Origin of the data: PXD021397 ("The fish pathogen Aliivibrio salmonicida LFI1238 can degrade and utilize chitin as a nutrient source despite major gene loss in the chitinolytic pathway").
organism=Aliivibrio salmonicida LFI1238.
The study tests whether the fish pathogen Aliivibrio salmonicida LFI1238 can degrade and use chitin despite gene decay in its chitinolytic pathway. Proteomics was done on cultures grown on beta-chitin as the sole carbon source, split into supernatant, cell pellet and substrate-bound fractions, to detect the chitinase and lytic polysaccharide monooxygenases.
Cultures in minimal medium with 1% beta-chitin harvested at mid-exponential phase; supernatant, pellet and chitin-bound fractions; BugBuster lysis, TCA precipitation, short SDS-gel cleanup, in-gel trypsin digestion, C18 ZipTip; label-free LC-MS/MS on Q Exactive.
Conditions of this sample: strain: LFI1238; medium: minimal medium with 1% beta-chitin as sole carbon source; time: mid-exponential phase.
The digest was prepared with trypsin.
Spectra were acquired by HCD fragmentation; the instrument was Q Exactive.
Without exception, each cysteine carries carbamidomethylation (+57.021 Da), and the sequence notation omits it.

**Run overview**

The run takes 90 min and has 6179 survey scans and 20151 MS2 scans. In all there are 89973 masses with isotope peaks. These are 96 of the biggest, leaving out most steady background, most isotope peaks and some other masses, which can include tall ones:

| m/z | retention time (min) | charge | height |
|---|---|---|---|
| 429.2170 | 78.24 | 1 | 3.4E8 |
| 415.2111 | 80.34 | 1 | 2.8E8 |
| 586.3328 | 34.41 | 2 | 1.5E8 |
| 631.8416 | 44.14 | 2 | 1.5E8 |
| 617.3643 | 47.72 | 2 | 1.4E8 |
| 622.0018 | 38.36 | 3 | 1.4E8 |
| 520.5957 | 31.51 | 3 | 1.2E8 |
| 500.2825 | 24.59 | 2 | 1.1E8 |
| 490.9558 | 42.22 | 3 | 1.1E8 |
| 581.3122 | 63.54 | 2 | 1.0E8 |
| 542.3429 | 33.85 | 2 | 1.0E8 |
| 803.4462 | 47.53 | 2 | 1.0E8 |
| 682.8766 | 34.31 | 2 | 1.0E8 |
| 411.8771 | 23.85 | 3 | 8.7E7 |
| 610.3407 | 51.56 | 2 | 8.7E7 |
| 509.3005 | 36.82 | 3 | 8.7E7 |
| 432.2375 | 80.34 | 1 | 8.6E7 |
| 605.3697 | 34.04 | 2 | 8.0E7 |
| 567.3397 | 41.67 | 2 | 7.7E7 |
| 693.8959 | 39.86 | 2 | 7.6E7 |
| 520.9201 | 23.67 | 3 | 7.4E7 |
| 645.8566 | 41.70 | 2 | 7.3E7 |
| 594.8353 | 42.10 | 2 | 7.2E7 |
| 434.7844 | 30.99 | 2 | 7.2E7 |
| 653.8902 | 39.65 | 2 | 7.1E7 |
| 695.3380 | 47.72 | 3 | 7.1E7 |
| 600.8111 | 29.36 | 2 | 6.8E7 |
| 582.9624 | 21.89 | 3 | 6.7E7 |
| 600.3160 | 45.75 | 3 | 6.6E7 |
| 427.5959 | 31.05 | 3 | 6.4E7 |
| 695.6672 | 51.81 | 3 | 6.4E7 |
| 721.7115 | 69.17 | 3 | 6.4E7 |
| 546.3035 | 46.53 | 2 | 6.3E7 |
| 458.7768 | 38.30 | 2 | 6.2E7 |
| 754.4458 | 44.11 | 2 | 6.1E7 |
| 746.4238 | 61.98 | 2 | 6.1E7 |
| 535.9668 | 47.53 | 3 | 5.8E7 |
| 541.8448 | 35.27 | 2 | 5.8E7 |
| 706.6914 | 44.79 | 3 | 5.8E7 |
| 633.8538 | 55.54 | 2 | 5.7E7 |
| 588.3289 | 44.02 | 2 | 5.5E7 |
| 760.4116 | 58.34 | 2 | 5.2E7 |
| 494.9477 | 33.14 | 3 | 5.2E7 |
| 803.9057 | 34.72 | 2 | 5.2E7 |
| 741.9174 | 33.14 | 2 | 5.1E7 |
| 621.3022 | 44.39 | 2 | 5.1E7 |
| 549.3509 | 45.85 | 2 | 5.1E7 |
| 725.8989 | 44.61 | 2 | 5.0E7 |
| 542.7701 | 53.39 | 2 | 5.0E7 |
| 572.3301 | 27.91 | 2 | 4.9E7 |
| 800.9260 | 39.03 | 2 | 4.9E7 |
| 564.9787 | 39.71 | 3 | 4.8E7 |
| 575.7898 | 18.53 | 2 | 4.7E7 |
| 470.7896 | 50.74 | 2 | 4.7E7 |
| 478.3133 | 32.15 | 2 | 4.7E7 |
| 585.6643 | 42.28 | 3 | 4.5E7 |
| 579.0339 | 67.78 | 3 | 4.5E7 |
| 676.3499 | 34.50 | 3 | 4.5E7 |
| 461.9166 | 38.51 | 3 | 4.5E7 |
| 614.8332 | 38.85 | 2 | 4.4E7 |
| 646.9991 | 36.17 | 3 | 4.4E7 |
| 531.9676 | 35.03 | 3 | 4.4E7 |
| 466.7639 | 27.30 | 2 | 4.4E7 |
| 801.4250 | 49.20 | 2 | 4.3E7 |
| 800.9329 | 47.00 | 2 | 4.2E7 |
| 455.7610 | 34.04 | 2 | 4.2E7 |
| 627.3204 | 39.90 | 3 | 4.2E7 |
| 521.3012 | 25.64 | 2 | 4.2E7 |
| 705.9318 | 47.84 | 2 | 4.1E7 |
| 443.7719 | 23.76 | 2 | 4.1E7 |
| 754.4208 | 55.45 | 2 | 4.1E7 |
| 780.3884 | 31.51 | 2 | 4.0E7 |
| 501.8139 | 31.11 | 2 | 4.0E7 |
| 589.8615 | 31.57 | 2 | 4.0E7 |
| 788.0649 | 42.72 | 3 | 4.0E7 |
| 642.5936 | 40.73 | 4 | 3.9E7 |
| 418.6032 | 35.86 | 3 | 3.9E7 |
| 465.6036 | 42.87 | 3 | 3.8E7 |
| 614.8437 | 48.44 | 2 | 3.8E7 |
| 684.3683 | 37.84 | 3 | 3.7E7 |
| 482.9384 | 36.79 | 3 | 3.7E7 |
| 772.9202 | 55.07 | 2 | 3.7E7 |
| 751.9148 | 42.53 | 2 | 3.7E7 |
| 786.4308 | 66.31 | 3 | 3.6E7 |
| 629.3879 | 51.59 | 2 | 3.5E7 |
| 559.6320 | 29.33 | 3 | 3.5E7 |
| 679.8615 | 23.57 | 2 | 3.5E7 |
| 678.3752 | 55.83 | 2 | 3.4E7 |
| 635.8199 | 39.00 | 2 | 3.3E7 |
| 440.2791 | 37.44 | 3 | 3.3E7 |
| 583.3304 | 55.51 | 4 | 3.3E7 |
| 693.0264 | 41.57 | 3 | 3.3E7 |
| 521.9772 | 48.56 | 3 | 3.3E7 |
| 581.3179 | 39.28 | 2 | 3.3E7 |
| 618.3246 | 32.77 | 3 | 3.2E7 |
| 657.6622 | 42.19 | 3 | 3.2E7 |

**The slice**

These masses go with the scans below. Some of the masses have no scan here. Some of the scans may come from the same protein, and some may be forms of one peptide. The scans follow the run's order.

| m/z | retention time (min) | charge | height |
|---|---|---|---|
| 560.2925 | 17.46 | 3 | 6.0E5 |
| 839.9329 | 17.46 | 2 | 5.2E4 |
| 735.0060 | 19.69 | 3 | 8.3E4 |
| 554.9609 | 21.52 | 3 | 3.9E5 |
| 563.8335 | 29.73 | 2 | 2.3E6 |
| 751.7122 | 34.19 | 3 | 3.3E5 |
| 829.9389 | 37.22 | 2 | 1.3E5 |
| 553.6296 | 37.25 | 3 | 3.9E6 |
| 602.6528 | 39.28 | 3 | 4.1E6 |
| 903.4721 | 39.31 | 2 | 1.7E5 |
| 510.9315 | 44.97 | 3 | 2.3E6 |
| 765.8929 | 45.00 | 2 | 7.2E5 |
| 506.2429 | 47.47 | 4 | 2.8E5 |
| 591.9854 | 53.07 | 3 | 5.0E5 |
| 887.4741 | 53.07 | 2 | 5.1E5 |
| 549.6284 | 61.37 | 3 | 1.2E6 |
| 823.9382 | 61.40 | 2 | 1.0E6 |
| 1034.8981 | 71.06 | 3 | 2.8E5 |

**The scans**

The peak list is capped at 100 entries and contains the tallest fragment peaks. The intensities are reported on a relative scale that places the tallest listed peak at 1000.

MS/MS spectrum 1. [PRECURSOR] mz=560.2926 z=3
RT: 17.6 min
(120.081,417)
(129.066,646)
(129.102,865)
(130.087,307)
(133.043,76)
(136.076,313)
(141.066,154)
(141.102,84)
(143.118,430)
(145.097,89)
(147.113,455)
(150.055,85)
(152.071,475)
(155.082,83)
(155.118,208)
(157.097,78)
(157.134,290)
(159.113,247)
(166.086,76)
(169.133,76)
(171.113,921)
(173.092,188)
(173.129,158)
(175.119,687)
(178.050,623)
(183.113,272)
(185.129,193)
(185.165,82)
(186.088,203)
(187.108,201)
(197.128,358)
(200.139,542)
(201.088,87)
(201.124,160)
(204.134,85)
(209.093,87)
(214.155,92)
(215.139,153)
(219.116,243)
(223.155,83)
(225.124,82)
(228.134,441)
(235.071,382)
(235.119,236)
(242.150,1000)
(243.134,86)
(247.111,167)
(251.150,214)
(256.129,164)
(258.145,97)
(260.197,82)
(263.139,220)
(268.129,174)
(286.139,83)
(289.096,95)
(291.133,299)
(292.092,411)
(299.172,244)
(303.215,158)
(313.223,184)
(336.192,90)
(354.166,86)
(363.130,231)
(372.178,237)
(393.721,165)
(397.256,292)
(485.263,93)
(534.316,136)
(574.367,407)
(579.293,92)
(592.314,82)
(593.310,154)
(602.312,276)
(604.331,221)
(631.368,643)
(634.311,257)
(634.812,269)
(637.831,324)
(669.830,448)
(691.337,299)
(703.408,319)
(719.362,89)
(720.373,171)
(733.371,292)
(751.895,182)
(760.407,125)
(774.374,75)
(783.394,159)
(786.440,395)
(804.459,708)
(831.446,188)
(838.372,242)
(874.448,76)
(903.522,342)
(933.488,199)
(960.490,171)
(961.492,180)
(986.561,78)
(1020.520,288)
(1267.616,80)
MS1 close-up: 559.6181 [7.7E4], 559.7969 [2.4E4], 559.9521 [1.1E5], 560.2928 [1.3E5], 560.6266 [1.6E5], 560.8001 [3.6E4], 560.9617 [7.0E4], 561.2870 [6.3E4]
ID: IGAVAGCM(ox)VTEGTIKR, near certain
Protein: Translation initiation factor IF-2 (infB, B6ENE2)
Identified fragments:
ion	m/z
b3	242.150
b2	171.113
y7	804.459
y1	175.119
y3-17^2	200.139
y12^2	669.830
int GAV	228.134
a2	143.118
y5	574.367
y7-18	786.440
y8	903.522
y12-64^2	637.831
y6	703.408
y11-64^2	602.312
y11^2 iso1	634.812
y11^2	634.311
int GAVA	299.172
y15^2	783.394
y2	303.215
int AGC	289.096
a3	214.155
y13^2	719.362
y11	1267.616
y9-64	986.561
imm(C(cam))	133.043

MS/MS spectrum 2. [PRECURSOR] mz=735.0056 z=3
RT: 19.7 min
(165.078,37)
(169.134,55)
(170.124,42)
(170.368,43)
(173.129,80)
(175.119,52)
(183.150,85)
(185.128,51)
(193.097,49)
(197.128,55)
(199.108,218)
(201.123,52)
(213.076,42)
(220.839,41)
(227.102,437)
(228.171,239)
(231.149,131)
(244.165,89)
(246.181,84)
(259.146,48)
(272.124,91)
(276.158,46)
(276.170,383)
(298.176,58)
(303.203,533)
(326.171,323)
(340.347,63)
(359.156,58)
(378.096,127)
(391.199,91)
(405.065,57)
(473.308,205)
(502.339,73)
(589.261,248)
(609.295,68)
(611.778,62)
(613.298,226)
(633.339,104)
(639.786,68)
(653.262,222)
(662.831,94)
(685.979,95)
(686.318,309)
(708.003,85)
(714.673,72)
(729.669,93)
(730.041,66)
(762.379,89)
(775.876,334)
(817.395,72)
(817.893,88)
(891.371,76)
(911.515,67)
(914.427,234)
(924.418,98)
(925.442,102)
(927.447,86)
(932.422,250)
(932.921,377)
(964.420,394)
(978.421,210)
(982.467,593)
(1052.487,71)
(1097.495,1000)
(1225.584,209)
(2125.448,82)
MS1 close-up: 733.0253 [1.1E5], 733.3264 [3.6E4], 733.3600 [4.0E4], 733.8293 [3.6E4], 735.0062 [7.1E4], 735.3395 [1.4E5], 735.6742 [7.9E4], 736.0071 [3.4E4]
ID: FKDDM(ox)PEVKN(deam)GYECGIGVK, near certain
Protein: Translation initiation factor IF-2 (infB, B6ENE2)
Identified fragments:
ion	m/z
y10	1097.495
y9	982.467
y3	303.203
int PE	227.102
y17^2	964.420
b2	276.170
y17-64^2 iso1	932.921
y14^2	775.876
int PEV	326.171
b6-64	686.318
y17-64^2	932.422
b5-64	589.261
y2-18	228.171
b8-64	914.427
y11^2	613.298
b5	653.262
int PE-28	199.108
b8	978.421
y11	1225.584
y5	473.308
int DDM(ox)	378.096
y6	633.339
y8	925.442
y18^3	685.979
y12^2	662.831
b3	391.199
y7	762.379
y2	246.181
b11^2	639.786
int KDD	359.156
b2-17	259.146

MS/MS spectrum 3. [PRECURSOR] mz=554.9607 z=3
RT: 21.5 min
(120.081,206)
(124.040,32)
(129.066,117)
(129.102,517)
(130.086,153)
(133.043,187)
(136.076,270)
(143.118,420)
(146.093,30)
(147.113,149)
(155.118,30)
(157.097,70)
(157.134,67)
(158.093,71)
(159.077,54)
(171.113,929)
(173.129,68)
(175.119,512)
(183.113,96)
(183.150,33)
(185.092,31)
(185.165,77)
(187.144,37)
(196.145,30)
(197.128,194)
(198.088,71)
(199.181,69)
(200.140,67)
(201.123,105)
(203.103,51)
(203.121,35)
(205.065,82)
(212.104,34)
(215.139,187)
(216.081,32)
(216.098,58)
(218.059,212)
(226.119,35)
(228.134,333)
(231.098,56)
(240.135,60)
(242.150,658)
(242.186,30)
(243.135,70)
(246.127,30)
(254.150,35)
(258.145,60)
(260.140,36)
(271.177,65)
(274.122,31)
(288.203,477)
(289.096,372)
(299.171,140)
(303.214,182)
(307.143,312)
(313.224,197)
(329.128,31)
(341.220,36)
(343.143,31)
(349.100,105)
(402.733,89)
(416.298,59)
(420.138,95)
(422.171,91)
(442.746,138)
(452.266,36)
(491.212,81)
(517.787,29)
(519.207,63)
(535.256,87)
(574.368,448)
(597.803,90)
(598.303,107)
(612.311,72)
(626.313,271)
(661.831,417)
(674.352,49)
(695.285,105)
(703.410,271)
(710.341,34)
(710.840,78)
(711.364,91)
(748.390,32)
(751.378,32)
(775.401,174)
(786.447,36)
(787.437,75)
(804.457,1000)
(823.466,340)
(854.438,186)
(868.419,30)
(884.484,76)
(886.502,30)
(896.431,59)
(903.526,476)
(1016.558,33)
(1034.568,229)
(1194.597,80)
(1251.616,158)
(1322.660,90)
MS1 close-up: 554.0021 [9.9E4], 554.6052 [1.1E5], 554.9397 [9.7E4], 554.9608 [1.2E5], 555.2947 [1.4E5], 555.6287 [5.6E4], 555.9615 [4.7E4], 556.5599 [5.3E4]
Against scan 1, the neutral mass is about 16.00 Da lighter. Shared peaks include that scan's b2, b3, y1, y2, y5, y6, y7 and y8. Moved by the same mass, divided by the ion's charge: that scan's y11 to 1251.616, y11^2 to 626.313, y12^2 to 661.831, y13^2 to 711.364, y15^2 to 775.401.
ID: IGAVAGCMVTEGTIKR, near certain
Protein: Translation initiation factor IF-2 (infB, B6ENE2)
Identified fragments:
ion	m/z
y7	804.457
b2	171.113
b3	242.150
y1	175.119
y8	903.526
y5	574.368
a2	143.118
y12^2	661.831
int AGC	289.096
int GAV	228.134
y6	703.410
y11^2	626.313
y9	1034.568
int GC	218.059
a4	313.224
int TI-18	197.128
imm(C(cam))	133.043
int TI	215.139
y2	303.214
y15^2	775.401
y11	1251.616
int GAVA	299.171
int GA	129.066
y10^2 iso1	598.303
int GCM	349.100
int VT	201.123
int VT-18	183.113
int AGCM	420.138
y13^2	711.364
y12	1322.660
y10^2	597.803
y7^2	402.733
y10	1194.597
y7-17	787.437
y1-17	158.093
int VT-28	173.129
y3-17^2	200.140
y3	416.298
int TE	231.098
int GT	159.077
int TE-28	203.103
int TI-28	187.144
y8^2	452.266
b4	341.220
y7-18	786.447
y9-18	1016.558
int IK	242.186
y8-17	886.502
y9^2	517.787
Looks chimeric with: LEARPTADLCIDCK/3 at m/z 554.61, with y1 147.113, b2 243.135, y2 307.143, y3 422.171, y4 535.256, y5 695.285, b8 854.438

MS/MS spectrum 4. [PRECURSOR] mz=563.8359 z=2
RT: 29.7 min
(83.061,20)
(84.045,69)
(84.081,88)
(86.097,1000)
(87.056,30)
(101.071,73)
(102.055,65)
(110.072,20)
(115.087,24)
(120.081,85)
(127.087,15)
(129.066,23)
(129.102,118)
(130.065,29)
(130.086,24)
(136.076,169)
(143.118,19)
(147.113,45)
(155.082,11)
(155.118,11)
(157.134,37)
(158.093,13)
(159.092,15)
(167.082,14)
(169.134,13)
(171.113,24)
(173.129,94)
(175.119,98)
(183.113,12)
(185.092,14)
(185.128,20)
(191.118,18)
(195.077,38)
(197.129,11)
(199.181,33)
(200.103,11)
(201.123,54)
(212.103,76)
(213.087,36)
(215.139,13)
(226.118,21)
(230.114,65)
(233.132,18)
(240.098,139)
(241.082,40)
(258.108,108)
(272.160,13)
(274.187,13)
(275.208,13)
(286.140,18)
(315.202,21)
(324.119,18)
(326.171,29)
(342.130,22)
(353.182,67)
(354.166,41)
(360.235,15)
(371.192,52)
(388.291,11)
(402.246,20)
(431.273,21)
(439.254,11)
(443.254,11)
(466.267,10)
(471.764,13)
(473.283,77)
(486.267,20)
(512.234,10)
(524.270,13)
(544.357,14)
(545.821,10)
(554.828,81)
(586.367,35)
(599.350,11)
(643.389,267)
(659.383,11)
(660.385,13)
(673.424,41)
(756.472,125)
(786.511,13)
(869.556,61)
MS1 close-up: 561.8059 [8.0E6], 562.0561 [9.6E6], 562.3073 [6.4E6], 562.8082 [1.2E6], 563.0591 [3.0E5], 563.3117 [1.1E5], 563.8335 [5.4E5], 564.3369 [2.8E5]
ID: QEIIGLAQVR, near certain
Protein: Translation initiation factor IF-2 (infB, B6ENE2)
Identified fragments:
ion	m/z
imm(L/I)	86.097
y6	643.389
b2-18	240.098
y7	756.472
b2	258.108
y1	175.119
precursor-18^2	554.828
y4	473.283
a1	101.071
imm(E-18)	84.045
b3-18	353.182
a2	230.114
imm(E)	102.055
y8	869.556
b3	371.192
b3-17	354.166
b2-17	241.082
int LA-28	157.134
y5	586.367
int IG	171.113
int LA	185.128
y3	402.246
int IG-28	143.118
b5-17	524.270
y1-17	158.093
y2	274.187
int AQ	200.103
b4-18	466.267

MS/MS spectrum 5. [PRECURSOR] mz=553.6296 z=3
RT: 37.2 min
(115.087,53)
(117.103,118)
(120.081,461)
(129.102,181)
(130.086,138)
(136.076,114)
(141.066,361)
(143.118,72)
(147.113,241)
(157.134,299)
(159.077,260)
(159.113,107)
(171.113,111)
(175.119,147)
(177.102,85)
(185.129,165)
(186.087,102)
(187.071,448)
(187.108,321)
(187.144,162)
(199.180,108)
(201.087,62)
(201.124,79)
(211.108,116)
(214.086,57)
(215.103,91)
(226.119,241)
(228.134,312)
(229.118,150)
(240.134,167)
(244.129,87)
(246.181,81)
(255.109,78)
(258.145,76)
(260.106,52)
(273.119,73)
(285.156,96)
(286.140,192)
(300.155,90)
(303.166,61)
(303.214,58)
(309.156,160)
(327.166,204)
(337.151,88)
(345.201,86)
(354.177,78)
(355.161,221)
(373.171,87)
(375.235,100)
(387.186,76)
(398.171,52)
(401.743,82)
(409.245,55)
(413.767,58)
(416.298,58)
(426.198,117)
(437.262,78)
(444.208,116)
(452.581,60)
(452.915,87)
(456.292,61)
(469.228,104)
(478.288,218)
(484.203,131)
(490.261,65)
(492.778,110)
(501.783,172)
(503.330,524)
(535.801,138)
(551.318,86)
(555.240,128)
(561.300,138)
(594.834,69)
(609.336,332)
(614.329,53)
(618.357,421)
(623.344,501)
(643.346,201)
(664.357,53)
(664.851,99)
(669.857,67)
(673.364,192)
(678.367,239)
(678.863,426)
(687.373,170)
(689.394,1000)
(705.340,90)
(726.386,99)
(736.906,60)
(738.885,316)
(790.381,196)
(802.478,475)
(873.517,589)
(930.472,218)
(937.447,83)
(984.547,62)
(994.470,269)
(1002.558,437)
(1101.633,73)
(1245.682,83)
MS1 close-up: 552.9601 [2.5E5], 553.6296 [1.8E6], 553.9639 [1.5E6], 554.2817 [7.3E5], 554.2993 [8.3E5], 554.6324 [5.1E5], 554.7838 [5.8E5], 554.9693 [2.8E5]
ID: ADVQGSVEAIADSLRK, near certain
Protein: Translation initiation factor IF-2 (infB, B6ENE2)
Identified fragments:
ion	m/z
y6	689.394
y8	873.517
y4	503.330
y12^2	623.344
y7	802.478
b2	187.071
y9	1002.558
y13-17^2	678.863
y5	618.357
int SV	187.108
int VQ	228.134
int AI-28	157.134
a2	159.077
y1	147.113
int GSV-18	226.119
y13-18^2	678.367
b3	286.140
y1-18	129.102
y9^2	501.783
y13^2	687.373
int AI	185.129
int VE	229.118
y1-17	130.086
int VE-18	211.108
y9-18^2	492.778
int SV-28	159.113
int QG	186.087
int VQG	285.156
int DV	215.103
int VEA	300.155
int GSV	244.129
int GSVE	373.171
y10^2	551.318
y6^2	345.201
y12	1245.682
y7^2	401.743
int SL	201.124
y8^2	437.262
int QGS-18	255.109
int SVEA	387.186
a3	258.145
y10	1101.633
int QGS	273.119
y11^2	594.834
y9-18	984.547
int EA	201.087
y14^2	736.906
y2	303.214
y3	416.298

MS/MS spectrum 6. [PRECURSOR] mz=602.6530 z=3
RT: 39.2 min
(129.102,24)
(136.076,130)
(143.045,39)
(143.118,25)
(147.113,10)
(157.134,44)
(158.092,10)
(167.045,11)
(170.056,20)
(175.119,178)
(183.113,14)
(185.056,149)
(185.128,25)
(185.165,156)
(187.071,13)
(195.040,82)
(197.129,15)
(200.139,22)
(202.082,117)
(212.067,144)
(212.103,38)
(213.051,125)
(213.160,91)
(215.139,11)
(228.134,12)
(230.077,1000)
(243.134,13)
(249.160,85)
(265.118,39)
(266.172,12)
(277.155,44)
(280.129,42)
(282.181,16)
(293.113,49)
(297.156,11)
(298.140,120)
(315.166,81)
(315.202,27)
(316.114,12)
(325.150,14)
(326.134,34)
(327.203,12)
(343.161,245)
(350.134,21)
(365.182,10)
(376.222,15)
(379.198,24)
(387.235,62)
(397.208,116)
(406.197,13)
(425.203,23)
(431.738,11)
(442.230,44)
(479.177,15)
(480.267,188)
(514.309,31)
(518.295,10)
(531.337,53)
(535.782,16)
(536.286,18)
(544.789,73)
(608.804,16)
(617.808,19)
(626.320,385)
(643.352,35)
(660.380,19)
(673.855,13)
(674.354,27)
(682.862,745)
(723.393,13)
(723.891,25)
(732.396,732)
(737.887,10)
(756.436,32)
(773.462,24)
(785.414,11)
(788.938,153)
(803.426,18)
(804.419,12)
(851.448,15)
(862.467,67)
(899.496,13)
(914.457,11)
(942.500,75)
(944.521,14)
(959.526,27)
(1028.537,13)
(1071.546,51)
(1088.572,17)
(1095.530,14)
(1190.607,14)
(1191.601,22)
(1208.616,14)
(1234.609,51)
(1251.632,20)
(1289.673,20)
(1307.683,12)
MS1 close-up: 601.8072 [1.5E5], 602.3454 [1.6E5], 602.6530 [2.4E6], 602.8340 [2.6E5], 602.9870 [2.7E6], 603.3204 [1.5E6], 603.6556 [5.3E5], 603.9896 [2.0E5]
ID: DNIVIYEGELESLRR, near certain
Protein: Translation initiation factor IF-2 (infB, B6ENE2)
Identified fragments:
ion	m/z
b2	230.077
y11^2	682.862
y12^2	732.396
y10^2	626.320
b3	343.161
y8^2	480.267
y1	175.119
int IV-28	185.165
y13^2	788.938
b2-18	212.067
imm(Y)	136.076
b2-17	213.051
a2	202.082
int IV	213.160
int IY-28	249.160
a3	315.166
y8-17	942.500
y9^2	544.789
y6^2	387.235
y4	531.337
y9-17	1071.546
y10-17	1234.609
int YE	293.113
b4	442.230
int IY	277.155
int YE-28	265.118
y5-17	643.352
b3-17	326.134
y6-17	756.436
y4-17	514.309
y11-17^2	674.354
y8	959.526
y6	773.462
b4-17	425.203
int NI-28	200.139
int YEG	350.134
y10	1251.632
y5	660.380
y10-17^2	617.808
y9-18^2 iso1	536.286
y9	1088.572
y9-18^2	535.782
int YEGE	479.177
int VIY	376.222
b3-18	325.150
int IYE	406.197
int EL	243.134
int EG	187.071
y12-18^2	723.393
y11-18^2	673.855
int NIV	327.203
int NI	228.134
y4^2	266.172
int EGE	316.114
int EL-28	215.139
y1-17	158.092

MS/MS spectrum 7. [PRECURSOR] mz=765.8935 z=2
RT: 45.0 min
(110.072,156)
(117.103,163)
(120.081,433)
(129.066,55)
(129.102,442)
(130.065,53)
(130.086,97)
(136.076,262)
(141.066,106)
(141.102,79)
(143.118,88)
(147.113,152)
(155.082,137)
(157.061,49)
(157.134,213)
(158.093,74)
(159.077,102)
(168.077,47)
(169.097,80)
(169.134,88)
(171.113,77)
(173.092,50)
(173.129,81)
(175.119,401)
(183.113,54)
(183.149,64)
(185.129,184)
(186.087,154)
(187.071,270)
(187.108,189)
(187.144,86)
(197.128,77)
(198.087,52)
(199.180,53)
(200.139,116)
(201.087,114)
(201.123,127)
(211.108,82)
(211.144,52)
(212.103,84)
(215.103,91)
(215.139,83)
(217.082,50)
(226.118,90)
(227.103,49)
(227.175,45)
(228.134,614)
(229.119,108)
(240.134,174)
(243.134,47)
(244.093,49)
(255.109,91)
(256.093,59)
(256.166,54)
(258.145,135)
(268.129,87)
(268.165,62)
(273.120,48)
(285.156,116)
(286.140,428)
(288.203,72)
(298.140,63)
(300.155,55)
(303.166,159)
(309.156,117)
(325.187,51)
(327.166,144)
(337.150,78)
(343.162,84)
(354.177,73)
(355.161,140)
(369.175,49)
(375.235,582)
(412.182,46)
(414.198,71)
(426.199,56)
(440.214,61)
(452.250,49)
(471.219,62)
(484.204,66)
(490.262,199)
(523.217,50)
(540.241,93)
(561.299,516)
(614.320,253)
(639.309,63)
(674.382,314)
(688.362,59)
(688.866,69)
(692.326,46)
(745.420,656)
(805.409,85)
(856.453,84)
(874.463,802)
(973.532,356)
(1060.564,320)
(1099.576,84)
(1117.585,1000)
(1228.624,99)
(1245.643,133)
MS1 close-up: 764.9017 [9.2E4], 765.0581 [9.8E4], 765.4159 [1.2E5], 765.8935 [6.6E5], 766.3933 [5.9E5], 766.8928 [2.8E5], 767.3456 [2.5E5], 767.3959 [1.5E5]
Compared with scan 5, the neutral mass is about 128.09 Da lighter. Shared peaks include scan 5's b2 and b3. Moved by the same mass: that scan's y2 to 175.119 (y1 here), y3 to 288.203 (y2 here), y4 to 375.235 (y3 here), y5 to 490.262 (y4 here), y6 to 561.299 (y5 here).
ID: ADVQGSVEAIADSLR, near certain
Protein: Translation initiation factor IF-2 (infB, B6ENE2)
Identified fragments:
ion	m/z
y11	1117.585
y8	874.463
y7	745.420
int VQ	228.134
y3	375.235
y5	561.299
b3	286.140
y1	175.119
y9	973.532
y10	1060.564
y6	674.382
b2	187.071
y12-18^2	614.320
int AI-28	157.134
y4	490.262
int SV	187.108
int AI	185.129
int QG	186.087
a3	258.145
y12	1245.643
int SL	201.123
int VQ-28	200.139
int VQG	285.156
int EA	201.087
int VE	229.119
a2	159.077
y12-17	1228.624
b6-18	540.241
int DV	215.103
int QGS-18	255.109
b3-18	268.129
y8-18	856.453
int DVQ	343.162
y11-18	1099.576
int VE-18	211.108
int SL-28	173.129
int SV-18	169.097
y1-17	158.093
y2	288.203
b4	414.198
b7-18	639.309
b5	471.219
int VEA	300.155
int SL-18	183.113
int AIA	256.166
int EA-28	173.092
int QGS	273.120

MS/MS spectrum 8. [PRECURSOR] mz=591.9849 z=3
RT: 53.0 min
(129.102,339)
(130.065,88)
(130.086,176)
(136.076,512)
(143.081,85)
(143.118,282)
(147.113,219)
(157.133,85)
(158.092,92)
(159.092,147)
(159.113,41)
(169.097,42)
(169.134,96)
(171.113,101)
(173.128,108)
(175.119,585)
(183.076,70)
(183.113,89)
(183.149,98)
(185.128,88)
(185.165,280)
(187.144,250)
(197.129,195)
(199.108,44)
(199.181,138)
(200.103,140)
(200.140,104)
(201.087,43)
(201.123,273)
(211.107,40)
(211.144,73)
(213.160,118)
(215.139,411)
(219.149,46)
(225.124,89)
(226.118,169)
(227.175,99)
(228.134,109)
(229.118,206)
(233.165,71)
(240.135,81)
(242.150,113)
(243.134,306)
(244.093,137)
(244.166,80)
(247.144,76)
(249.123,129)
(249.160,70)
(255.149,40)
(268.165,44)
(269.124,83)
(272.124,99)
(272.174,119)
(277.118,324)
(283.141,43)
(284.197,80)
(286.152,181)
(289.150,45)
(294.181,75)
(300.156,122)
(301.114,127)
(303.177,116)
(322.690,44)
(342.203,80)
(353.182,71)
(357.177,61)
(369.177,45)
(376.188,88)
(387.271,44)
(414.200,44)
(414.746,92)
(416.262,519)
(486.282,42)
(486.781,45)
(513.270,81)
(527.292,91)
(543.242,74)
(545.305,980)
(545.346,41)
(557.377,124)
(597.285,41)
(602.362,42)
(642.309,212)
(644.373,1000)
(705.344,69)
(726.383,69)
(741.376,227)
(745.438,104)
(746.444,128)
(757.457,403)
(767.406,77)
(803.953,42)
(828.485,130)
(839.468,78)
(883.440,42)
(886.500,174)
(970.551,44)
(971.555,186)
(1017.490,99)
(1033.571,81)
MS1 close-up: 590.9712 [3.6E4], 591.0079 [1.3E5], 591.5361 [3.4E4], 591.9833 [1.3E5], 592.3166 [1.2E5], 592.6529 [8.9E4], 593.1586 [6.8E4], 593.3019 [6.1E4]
ID: VGDQIEVFEIVEIQR, near certain
Protein: Translation initiation factor IF-2 (infB, B6ENE2)
Identified fragments:
ion	m/z
y5	644.373
y4	545.305
y1	175.119
y3	416.262
y6	757.457
a2	129.102
b7	741.376
b6	642.309
y2-17	286.152
y7	886.500
int GDQ	301.114
y2	303.177
b3	272.124
b9	1017.490
y1-17	158.092
y4-18	527.292
int EVF	376.188
b5	513.270
y8	1033.571
int IEV	342.203
int DQI	357.177
int GDQI	414.200
y5^2	322.690

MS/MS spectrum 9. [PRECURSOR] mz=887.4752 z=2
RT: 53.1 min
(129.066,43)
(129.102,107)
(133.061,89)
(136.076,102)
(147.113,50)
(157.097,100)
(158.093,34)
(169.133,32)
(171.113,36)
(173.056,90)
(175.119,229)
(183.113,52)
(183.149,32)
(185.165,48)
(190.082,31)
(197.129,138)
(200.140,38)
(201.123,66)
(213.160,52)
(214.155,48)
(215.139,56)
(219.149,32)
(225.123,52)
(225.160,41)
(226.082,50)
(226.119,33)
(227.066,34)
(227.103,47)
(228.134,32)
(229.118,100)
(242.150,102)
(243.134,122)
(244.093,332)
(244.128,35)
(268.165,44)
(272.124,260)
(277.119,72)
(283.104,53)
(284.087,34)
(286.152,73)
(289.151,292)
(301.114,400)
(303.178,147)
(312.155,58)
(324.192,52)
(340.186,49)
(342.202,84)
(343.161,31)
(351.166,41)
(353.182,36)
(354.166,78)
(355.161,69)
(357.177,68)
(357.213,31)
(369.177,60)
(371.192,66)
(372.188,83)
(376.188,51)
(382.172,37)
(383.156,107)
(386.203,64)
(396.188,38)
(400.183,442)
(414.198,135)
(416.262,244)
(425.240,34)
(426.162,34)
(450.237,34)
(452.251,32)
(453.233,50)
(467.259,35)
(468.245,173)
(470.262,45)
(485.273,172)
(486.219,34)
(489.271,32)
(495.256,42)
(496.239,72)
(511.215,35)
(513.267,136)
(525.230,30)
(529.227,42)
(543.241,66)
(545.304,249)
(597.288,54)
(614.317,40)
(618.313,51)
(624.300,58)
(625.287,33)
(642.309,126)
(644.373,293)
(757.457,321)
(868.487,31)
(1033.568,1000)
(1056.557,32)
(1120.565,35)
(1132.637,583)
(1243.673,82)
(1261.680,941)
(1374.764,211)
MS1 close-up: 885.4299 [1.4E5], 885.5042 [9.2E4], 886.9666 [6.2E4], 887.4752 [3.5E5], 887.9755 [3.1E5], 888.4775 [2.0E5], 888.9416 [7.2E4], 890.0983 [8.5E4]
The same neutral mass as scan 8, in a different charge state and at about the same time. The peaks in common include scan 8's b6, y1, y2, y3, y4, y5, y6 and y8.
ID: VGDQIEVFEIVEIQR, near certain
Protein: Translation initiation factor IF-2 (infB, B6ENE2)
Identified fragments:
ion	m/z
y8	1033.568
y10	1261.680
y9	1132.637
b4	400.183
int GDQ	301.114
int DQ	244.093
y6	757.457
y5	644.373
b3	272.124
y4	545.304
y3	416.262
y1	175.119
y11	1374.764
a5	485.273
y2	303.178
b5	513.267
int GDQI	414.198
b6	642.309
int IE	243.134
b4-17	383.156
a2	129.102
int QI	242.150
int EV	229.118
b2	157.097
int GD	173.056
int IEV	342.202
a4	372.188
y10-18	1243.673
y2-17	286.152
b5-17	496.239
int FE	277.119
int DQI	357.177
int QIE	371.192
int EV-28	201.123
b6-18	624.300
int IE-28	215.139
int IE-18	225.123
int IEV-18	324.192
int IV	213.160
int EVF	376.188
int IV-28	185.165
int QI-28	214.155
int QIEV	470.262
b5-18	495.256
a6	614.317
b4-18	382.172
int QIE-18	353.182
a3	244.128
y1-17	158.093
int DQIE	486.219
b6-17	625.287
int IEVF	489.271
y7-18	868.487

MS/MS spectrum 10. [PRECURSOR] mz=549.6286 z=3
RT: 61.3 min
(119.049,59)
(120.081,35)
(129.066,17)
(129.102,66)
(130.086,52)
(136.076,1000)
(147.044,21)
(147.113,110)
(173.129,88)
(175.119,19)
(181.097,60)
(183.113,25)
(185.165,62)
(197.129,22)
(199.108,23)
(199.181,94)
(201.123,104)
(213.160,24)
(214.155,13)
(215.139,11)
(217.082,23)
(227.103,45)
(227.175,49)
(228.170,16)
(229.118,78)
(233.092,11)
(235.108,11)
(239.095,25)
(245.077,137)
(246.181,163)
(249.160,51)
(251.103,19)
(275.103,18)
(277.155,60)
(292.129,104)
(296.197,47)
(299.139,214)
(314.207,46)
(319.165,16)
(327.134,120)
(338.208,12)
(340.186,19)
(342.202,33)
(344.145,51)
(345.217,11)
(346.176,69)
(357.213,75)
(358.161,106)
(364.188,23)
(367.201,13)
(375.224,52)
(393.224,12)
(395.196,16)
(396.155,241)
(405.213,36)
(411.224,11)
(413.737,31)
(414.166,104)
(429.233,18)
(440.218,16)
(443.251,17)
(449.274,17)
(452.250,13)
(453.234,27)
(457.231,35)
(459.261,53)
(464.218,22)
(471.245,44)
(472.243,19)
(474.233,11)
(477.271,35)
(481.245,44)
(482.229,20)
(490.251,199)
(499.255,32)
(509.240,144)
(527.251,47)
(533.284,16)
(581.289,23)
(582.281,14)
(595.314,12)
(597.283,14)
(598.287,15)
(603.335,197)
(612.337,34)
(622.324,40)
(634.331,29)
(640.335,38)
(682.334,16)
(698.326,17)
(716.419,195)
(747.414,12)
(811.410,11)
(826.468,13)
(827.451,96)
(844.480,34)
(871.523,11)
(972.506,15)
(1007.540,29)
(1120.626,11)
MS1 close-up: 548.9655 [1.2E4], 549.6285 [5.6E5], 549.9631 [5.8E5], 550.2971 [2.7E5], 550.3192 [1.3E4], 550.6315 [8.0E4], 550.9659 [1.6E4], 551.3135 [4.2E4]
ID: YYSIIYQLIDEVK, near certain
Protein: Translation initiation factor IF-2 (infB, B6ENE2)
Identified fragments:
ion	m/z
imm(Y)	136.076
b3-18	396.155
a2	299.139
y4	490.251
y5	603.335
y6	716.419
y2	246.181
b4-18	509.240
int DE	245.077
b2	327.134
y1	147.113
int IDE	358.161
b3	414.166
int SI	201.123
int YQ	292.129
y7-17	827.451
int II-28	199.181
int SI-28	173.129
int ID	229.118
y3-18	357.213
int YSI-18	346.176
y1-18	129.102
int IY	277.155
y1-17	130.086
y3	375.224
int DEV	344.145
int IY-28	249.160
int II	227.175
int SII-18	296.197
b4	527.251
int SII	314.207
int LIDE	471.245
b5-18	622.324
b5	640.335
int IYQ	405.213
int IDEV	457.231
int YSII	477.271
y7	844.480
a5	612.337
int LID	342.202
a4	499.255
y7-18^2	413.737
y8	1007.540
int SI-18	183.113
int DE-28	217.082
int YSI	364.188
int YS	251.103
y4-18	472.243
y2-18	228.170
y7-18	826.468
y9	1120.626
int YS-18	233.092

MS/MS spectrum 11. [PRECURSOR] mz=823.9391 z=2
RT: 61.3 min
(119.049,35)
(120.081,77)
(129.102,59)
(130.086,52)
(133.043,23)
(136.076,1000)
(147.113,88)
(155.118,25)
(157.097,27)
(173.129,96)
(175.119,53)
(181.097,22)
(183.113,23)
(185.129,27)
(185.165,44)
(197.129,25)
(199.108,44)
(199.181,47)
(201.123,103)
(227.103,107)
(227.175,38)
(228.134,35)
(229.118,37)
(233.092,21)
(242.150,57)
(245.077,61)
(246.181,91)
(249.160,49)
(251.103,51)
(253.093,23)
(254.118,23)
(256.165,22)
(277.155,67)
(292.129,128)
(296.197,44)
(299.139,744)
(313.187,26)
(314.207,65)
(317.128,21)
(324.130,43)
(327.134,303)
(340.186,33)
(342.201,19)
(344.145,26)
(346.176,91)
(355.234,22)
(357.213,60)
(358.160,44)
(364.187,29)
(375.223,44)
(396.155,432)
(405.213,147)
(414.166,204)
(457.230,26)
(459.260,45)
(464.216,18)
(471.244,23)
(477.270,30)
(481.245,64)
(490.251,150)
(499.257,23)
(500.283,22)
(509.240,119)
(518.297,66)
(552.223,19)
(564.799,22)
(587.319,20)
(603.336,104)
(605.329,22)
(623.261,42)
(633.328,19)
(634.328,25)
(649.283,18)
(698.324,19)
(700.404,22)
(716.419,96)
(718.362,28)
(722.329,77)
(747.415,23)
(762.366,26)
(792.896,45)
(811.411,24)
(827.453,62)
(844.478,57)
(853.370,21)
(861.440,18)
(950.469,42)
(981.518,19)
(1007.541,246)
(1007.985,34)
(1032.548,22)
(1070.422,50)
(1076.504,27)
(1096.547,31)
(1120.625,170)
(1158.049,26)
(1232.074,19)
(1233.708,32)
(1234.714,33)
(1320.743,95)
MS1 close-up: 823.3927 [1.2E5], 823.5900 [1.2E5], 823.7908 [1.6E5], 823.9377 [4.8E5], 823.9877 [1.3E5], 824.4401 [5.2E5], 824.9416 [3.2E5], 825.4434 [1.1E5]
Same neutral mass as scan 10, in a different charge state and at about the same time. The peaks in common include that scan's y2, y3, y4, y5, y6, y7, y8 and y9.
ID: YYSIIYQLIDEVK, near certain
Protein: Translation initiation factor IF-2 (infB, B6ENE2)
Identified fragments:
ion	m/z
imm(Y)	136.076
a2	299.139
b3-18	396.155
b2	327.134
y8	1007.541
b3	414.166
y9	1120.625
y4	490.251
int IYQ	405.213
int YQ	292.129
b4-18	509.240
y5	603.336
int SI	201.123
int SI-28	173.129
y6	716.419
y11	1320.743
y2	246.181
int YSI-18	346.176
y1	147.113
int IY	277.155
int IIYQ	518.297
int SII	314.207
y7-17	827.453
int DE	245.077
y3-18	357.213
y1-18	129.102
int QL	242.150
y7	844.478
y1-17	130.086
int YS	251.103
int IY-28	249.160
int II-28	199.181
int IDE	358.160
y3	375.223
int SII-18	296.197
int II	227.175
int ID	229.118
y10 iso1	1234.714
y10	1233.708
int YSII	477.270
int YSI	364.187
int DEV	344.145
int IDEV	457.230
int LIDE	471.244
int SI-18	183.113
int QLI	355.234
int YS-18	233.092
int LID	342.201

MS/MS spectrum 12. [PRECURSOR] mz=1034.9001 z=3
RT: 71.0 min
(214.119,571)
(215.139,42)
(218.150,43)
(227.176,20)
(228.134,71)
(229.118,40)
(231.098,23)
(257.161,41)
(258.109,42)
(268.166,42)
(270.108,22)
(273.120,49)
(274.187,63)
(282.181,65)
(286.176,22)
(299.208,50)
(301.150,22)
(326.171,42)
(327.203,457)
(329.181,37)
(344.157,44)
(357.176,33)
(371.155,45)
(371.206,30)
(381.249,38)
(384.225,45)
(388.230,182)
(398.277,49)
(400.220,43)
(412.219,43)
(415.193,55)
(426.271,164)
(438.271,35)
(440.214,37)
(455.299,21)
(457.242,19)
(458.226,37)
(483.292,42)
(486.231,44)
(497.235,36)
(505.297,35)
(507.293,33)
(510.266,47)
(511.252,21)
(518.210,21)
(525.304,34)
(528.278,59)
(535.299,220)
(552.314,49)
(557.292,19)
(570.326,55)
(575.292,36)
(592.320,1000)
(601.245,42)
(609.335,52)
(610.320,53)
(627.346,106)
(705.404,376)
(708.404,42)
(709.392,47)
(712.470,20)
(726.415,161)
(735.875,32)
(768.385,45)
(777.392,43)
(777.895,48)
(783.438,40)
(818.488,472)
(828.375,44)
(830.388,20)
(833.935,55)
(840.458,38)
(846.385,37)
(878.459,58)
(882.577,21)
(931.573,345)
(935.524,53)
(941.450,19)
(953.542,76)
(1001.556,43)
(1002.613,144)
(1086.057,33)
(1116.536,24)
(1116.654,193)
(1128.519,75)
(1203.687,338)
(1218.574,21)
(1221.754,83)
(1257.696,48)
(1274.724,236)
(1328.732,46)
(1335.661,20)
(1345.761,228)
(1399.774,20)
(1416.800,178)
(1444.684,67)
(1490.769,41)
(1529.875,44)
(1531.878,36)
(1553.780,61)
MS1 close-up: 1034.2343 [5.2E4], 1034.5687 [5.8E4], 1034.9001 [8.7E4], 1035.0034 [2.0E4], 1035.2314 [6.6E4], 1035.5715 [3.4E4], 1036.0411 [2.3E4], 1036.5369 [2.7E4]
ID: VNIVGSGVGGITETDATLAAASNAILLGFNVR at M+2, near certain
Protein: Translation initiation factor IF-2 (infB, B6ENE2)
Identified fragments:
ion	m/z
y5	592.320
b2	214.119
y7	818.488
b3	327.203
y6	705.404
y8	931.573
y11	1203.687
y12	1274.724
y13	1345.761
y4	535.299
y10	1116.654
y3	388.230
y14	1416.800
b4	426.271
b8	726.415
y9	1002.613
b7	627.346
b11	953.542
int NI	228.134
y2	274.187
b17-18	1553.780
b6	570.326
b11-18	935.524
b7-17	610.320
b7-18	609.335
a3	299.208
a4	398.277
int ASN	273.120
b6-18	552.314
y12-17	1257.696
b8-17	709.392
y13-17	1328.732
int NIVG	384.225
int AASN	344.157
y15	1529.875
int IT	215.139
b5	483.292
int ATL-18	268.166
b8-18	708.404
y2-17	257.161
b9	783.438
b10	840.458
int GGIT	329.181
y5-17	575.292
y3-17	371.206
int TE	231.098
int ATL	286.176
int VGSG	301.150
a5	455.299
int IL	227.176
y14-17	1399.774

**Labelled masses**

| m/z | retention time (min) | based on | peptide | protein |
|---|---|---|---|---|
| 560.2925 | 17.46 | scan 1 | IGAVAGCM(ox)VTEGTIKR | infB |
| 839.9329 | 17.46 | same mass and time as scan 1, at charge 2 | IGAVAGCM(ox)VTEGTIKR | infB |
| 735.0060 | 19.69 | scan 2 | FKDDM(ox)PEVKN(deam)GYECGIGVK | infB |
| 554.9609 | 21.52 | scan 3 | IGAVAGCMVTEGTIKR | infB |
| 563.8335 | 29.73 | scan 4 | QEIIGLAQVR | infB |
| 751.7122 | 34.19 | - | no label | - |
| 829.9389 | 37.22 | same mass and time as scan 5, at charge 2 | ADVQGSVEAIADSLRK | infB |
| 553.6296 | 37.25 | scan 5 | ADVQGSVEAIADSLRK | infB |
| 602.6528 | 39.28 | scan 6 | DNIVIYEGELESLRR | infB |
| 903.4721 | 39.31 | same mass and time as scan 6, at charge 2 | DNIVIYEGELESLRR | infB |
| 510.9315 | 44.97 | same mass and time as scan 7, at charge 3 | ADVQGSVEAIADSLR | infB |
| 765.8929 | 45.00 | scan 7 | ADVQGSVEAIADSLR | infB |
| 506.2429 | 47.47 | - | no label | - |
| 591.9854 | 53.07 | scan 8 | VGDQIEVFEIVEIQR | infB |
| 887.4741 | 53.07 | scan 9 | VGDQIEVFEIVEIQR | infB |
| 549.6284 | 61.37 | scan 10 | YYSIIYQLIDEVK | infB |
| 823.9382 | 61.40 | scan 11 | YYSIIYQLIDEVK | infB |
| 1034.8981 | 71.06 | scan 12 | VNIVGSGVGGITETDATLAAASNAILLGFNVR at M+2 | infB |

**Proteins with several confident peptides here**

- Scans 1, 2, 3, 4, 5, 6, 7, 8, 9, 10, 11 and 12: 9 peptides of Translation initiation factor IF-2 (infB, B6ENE2). These scans cover residues 696-711, 719-750, 768-780, 793-802, 810-825, 834-867 and 874-888 of its 891 residues.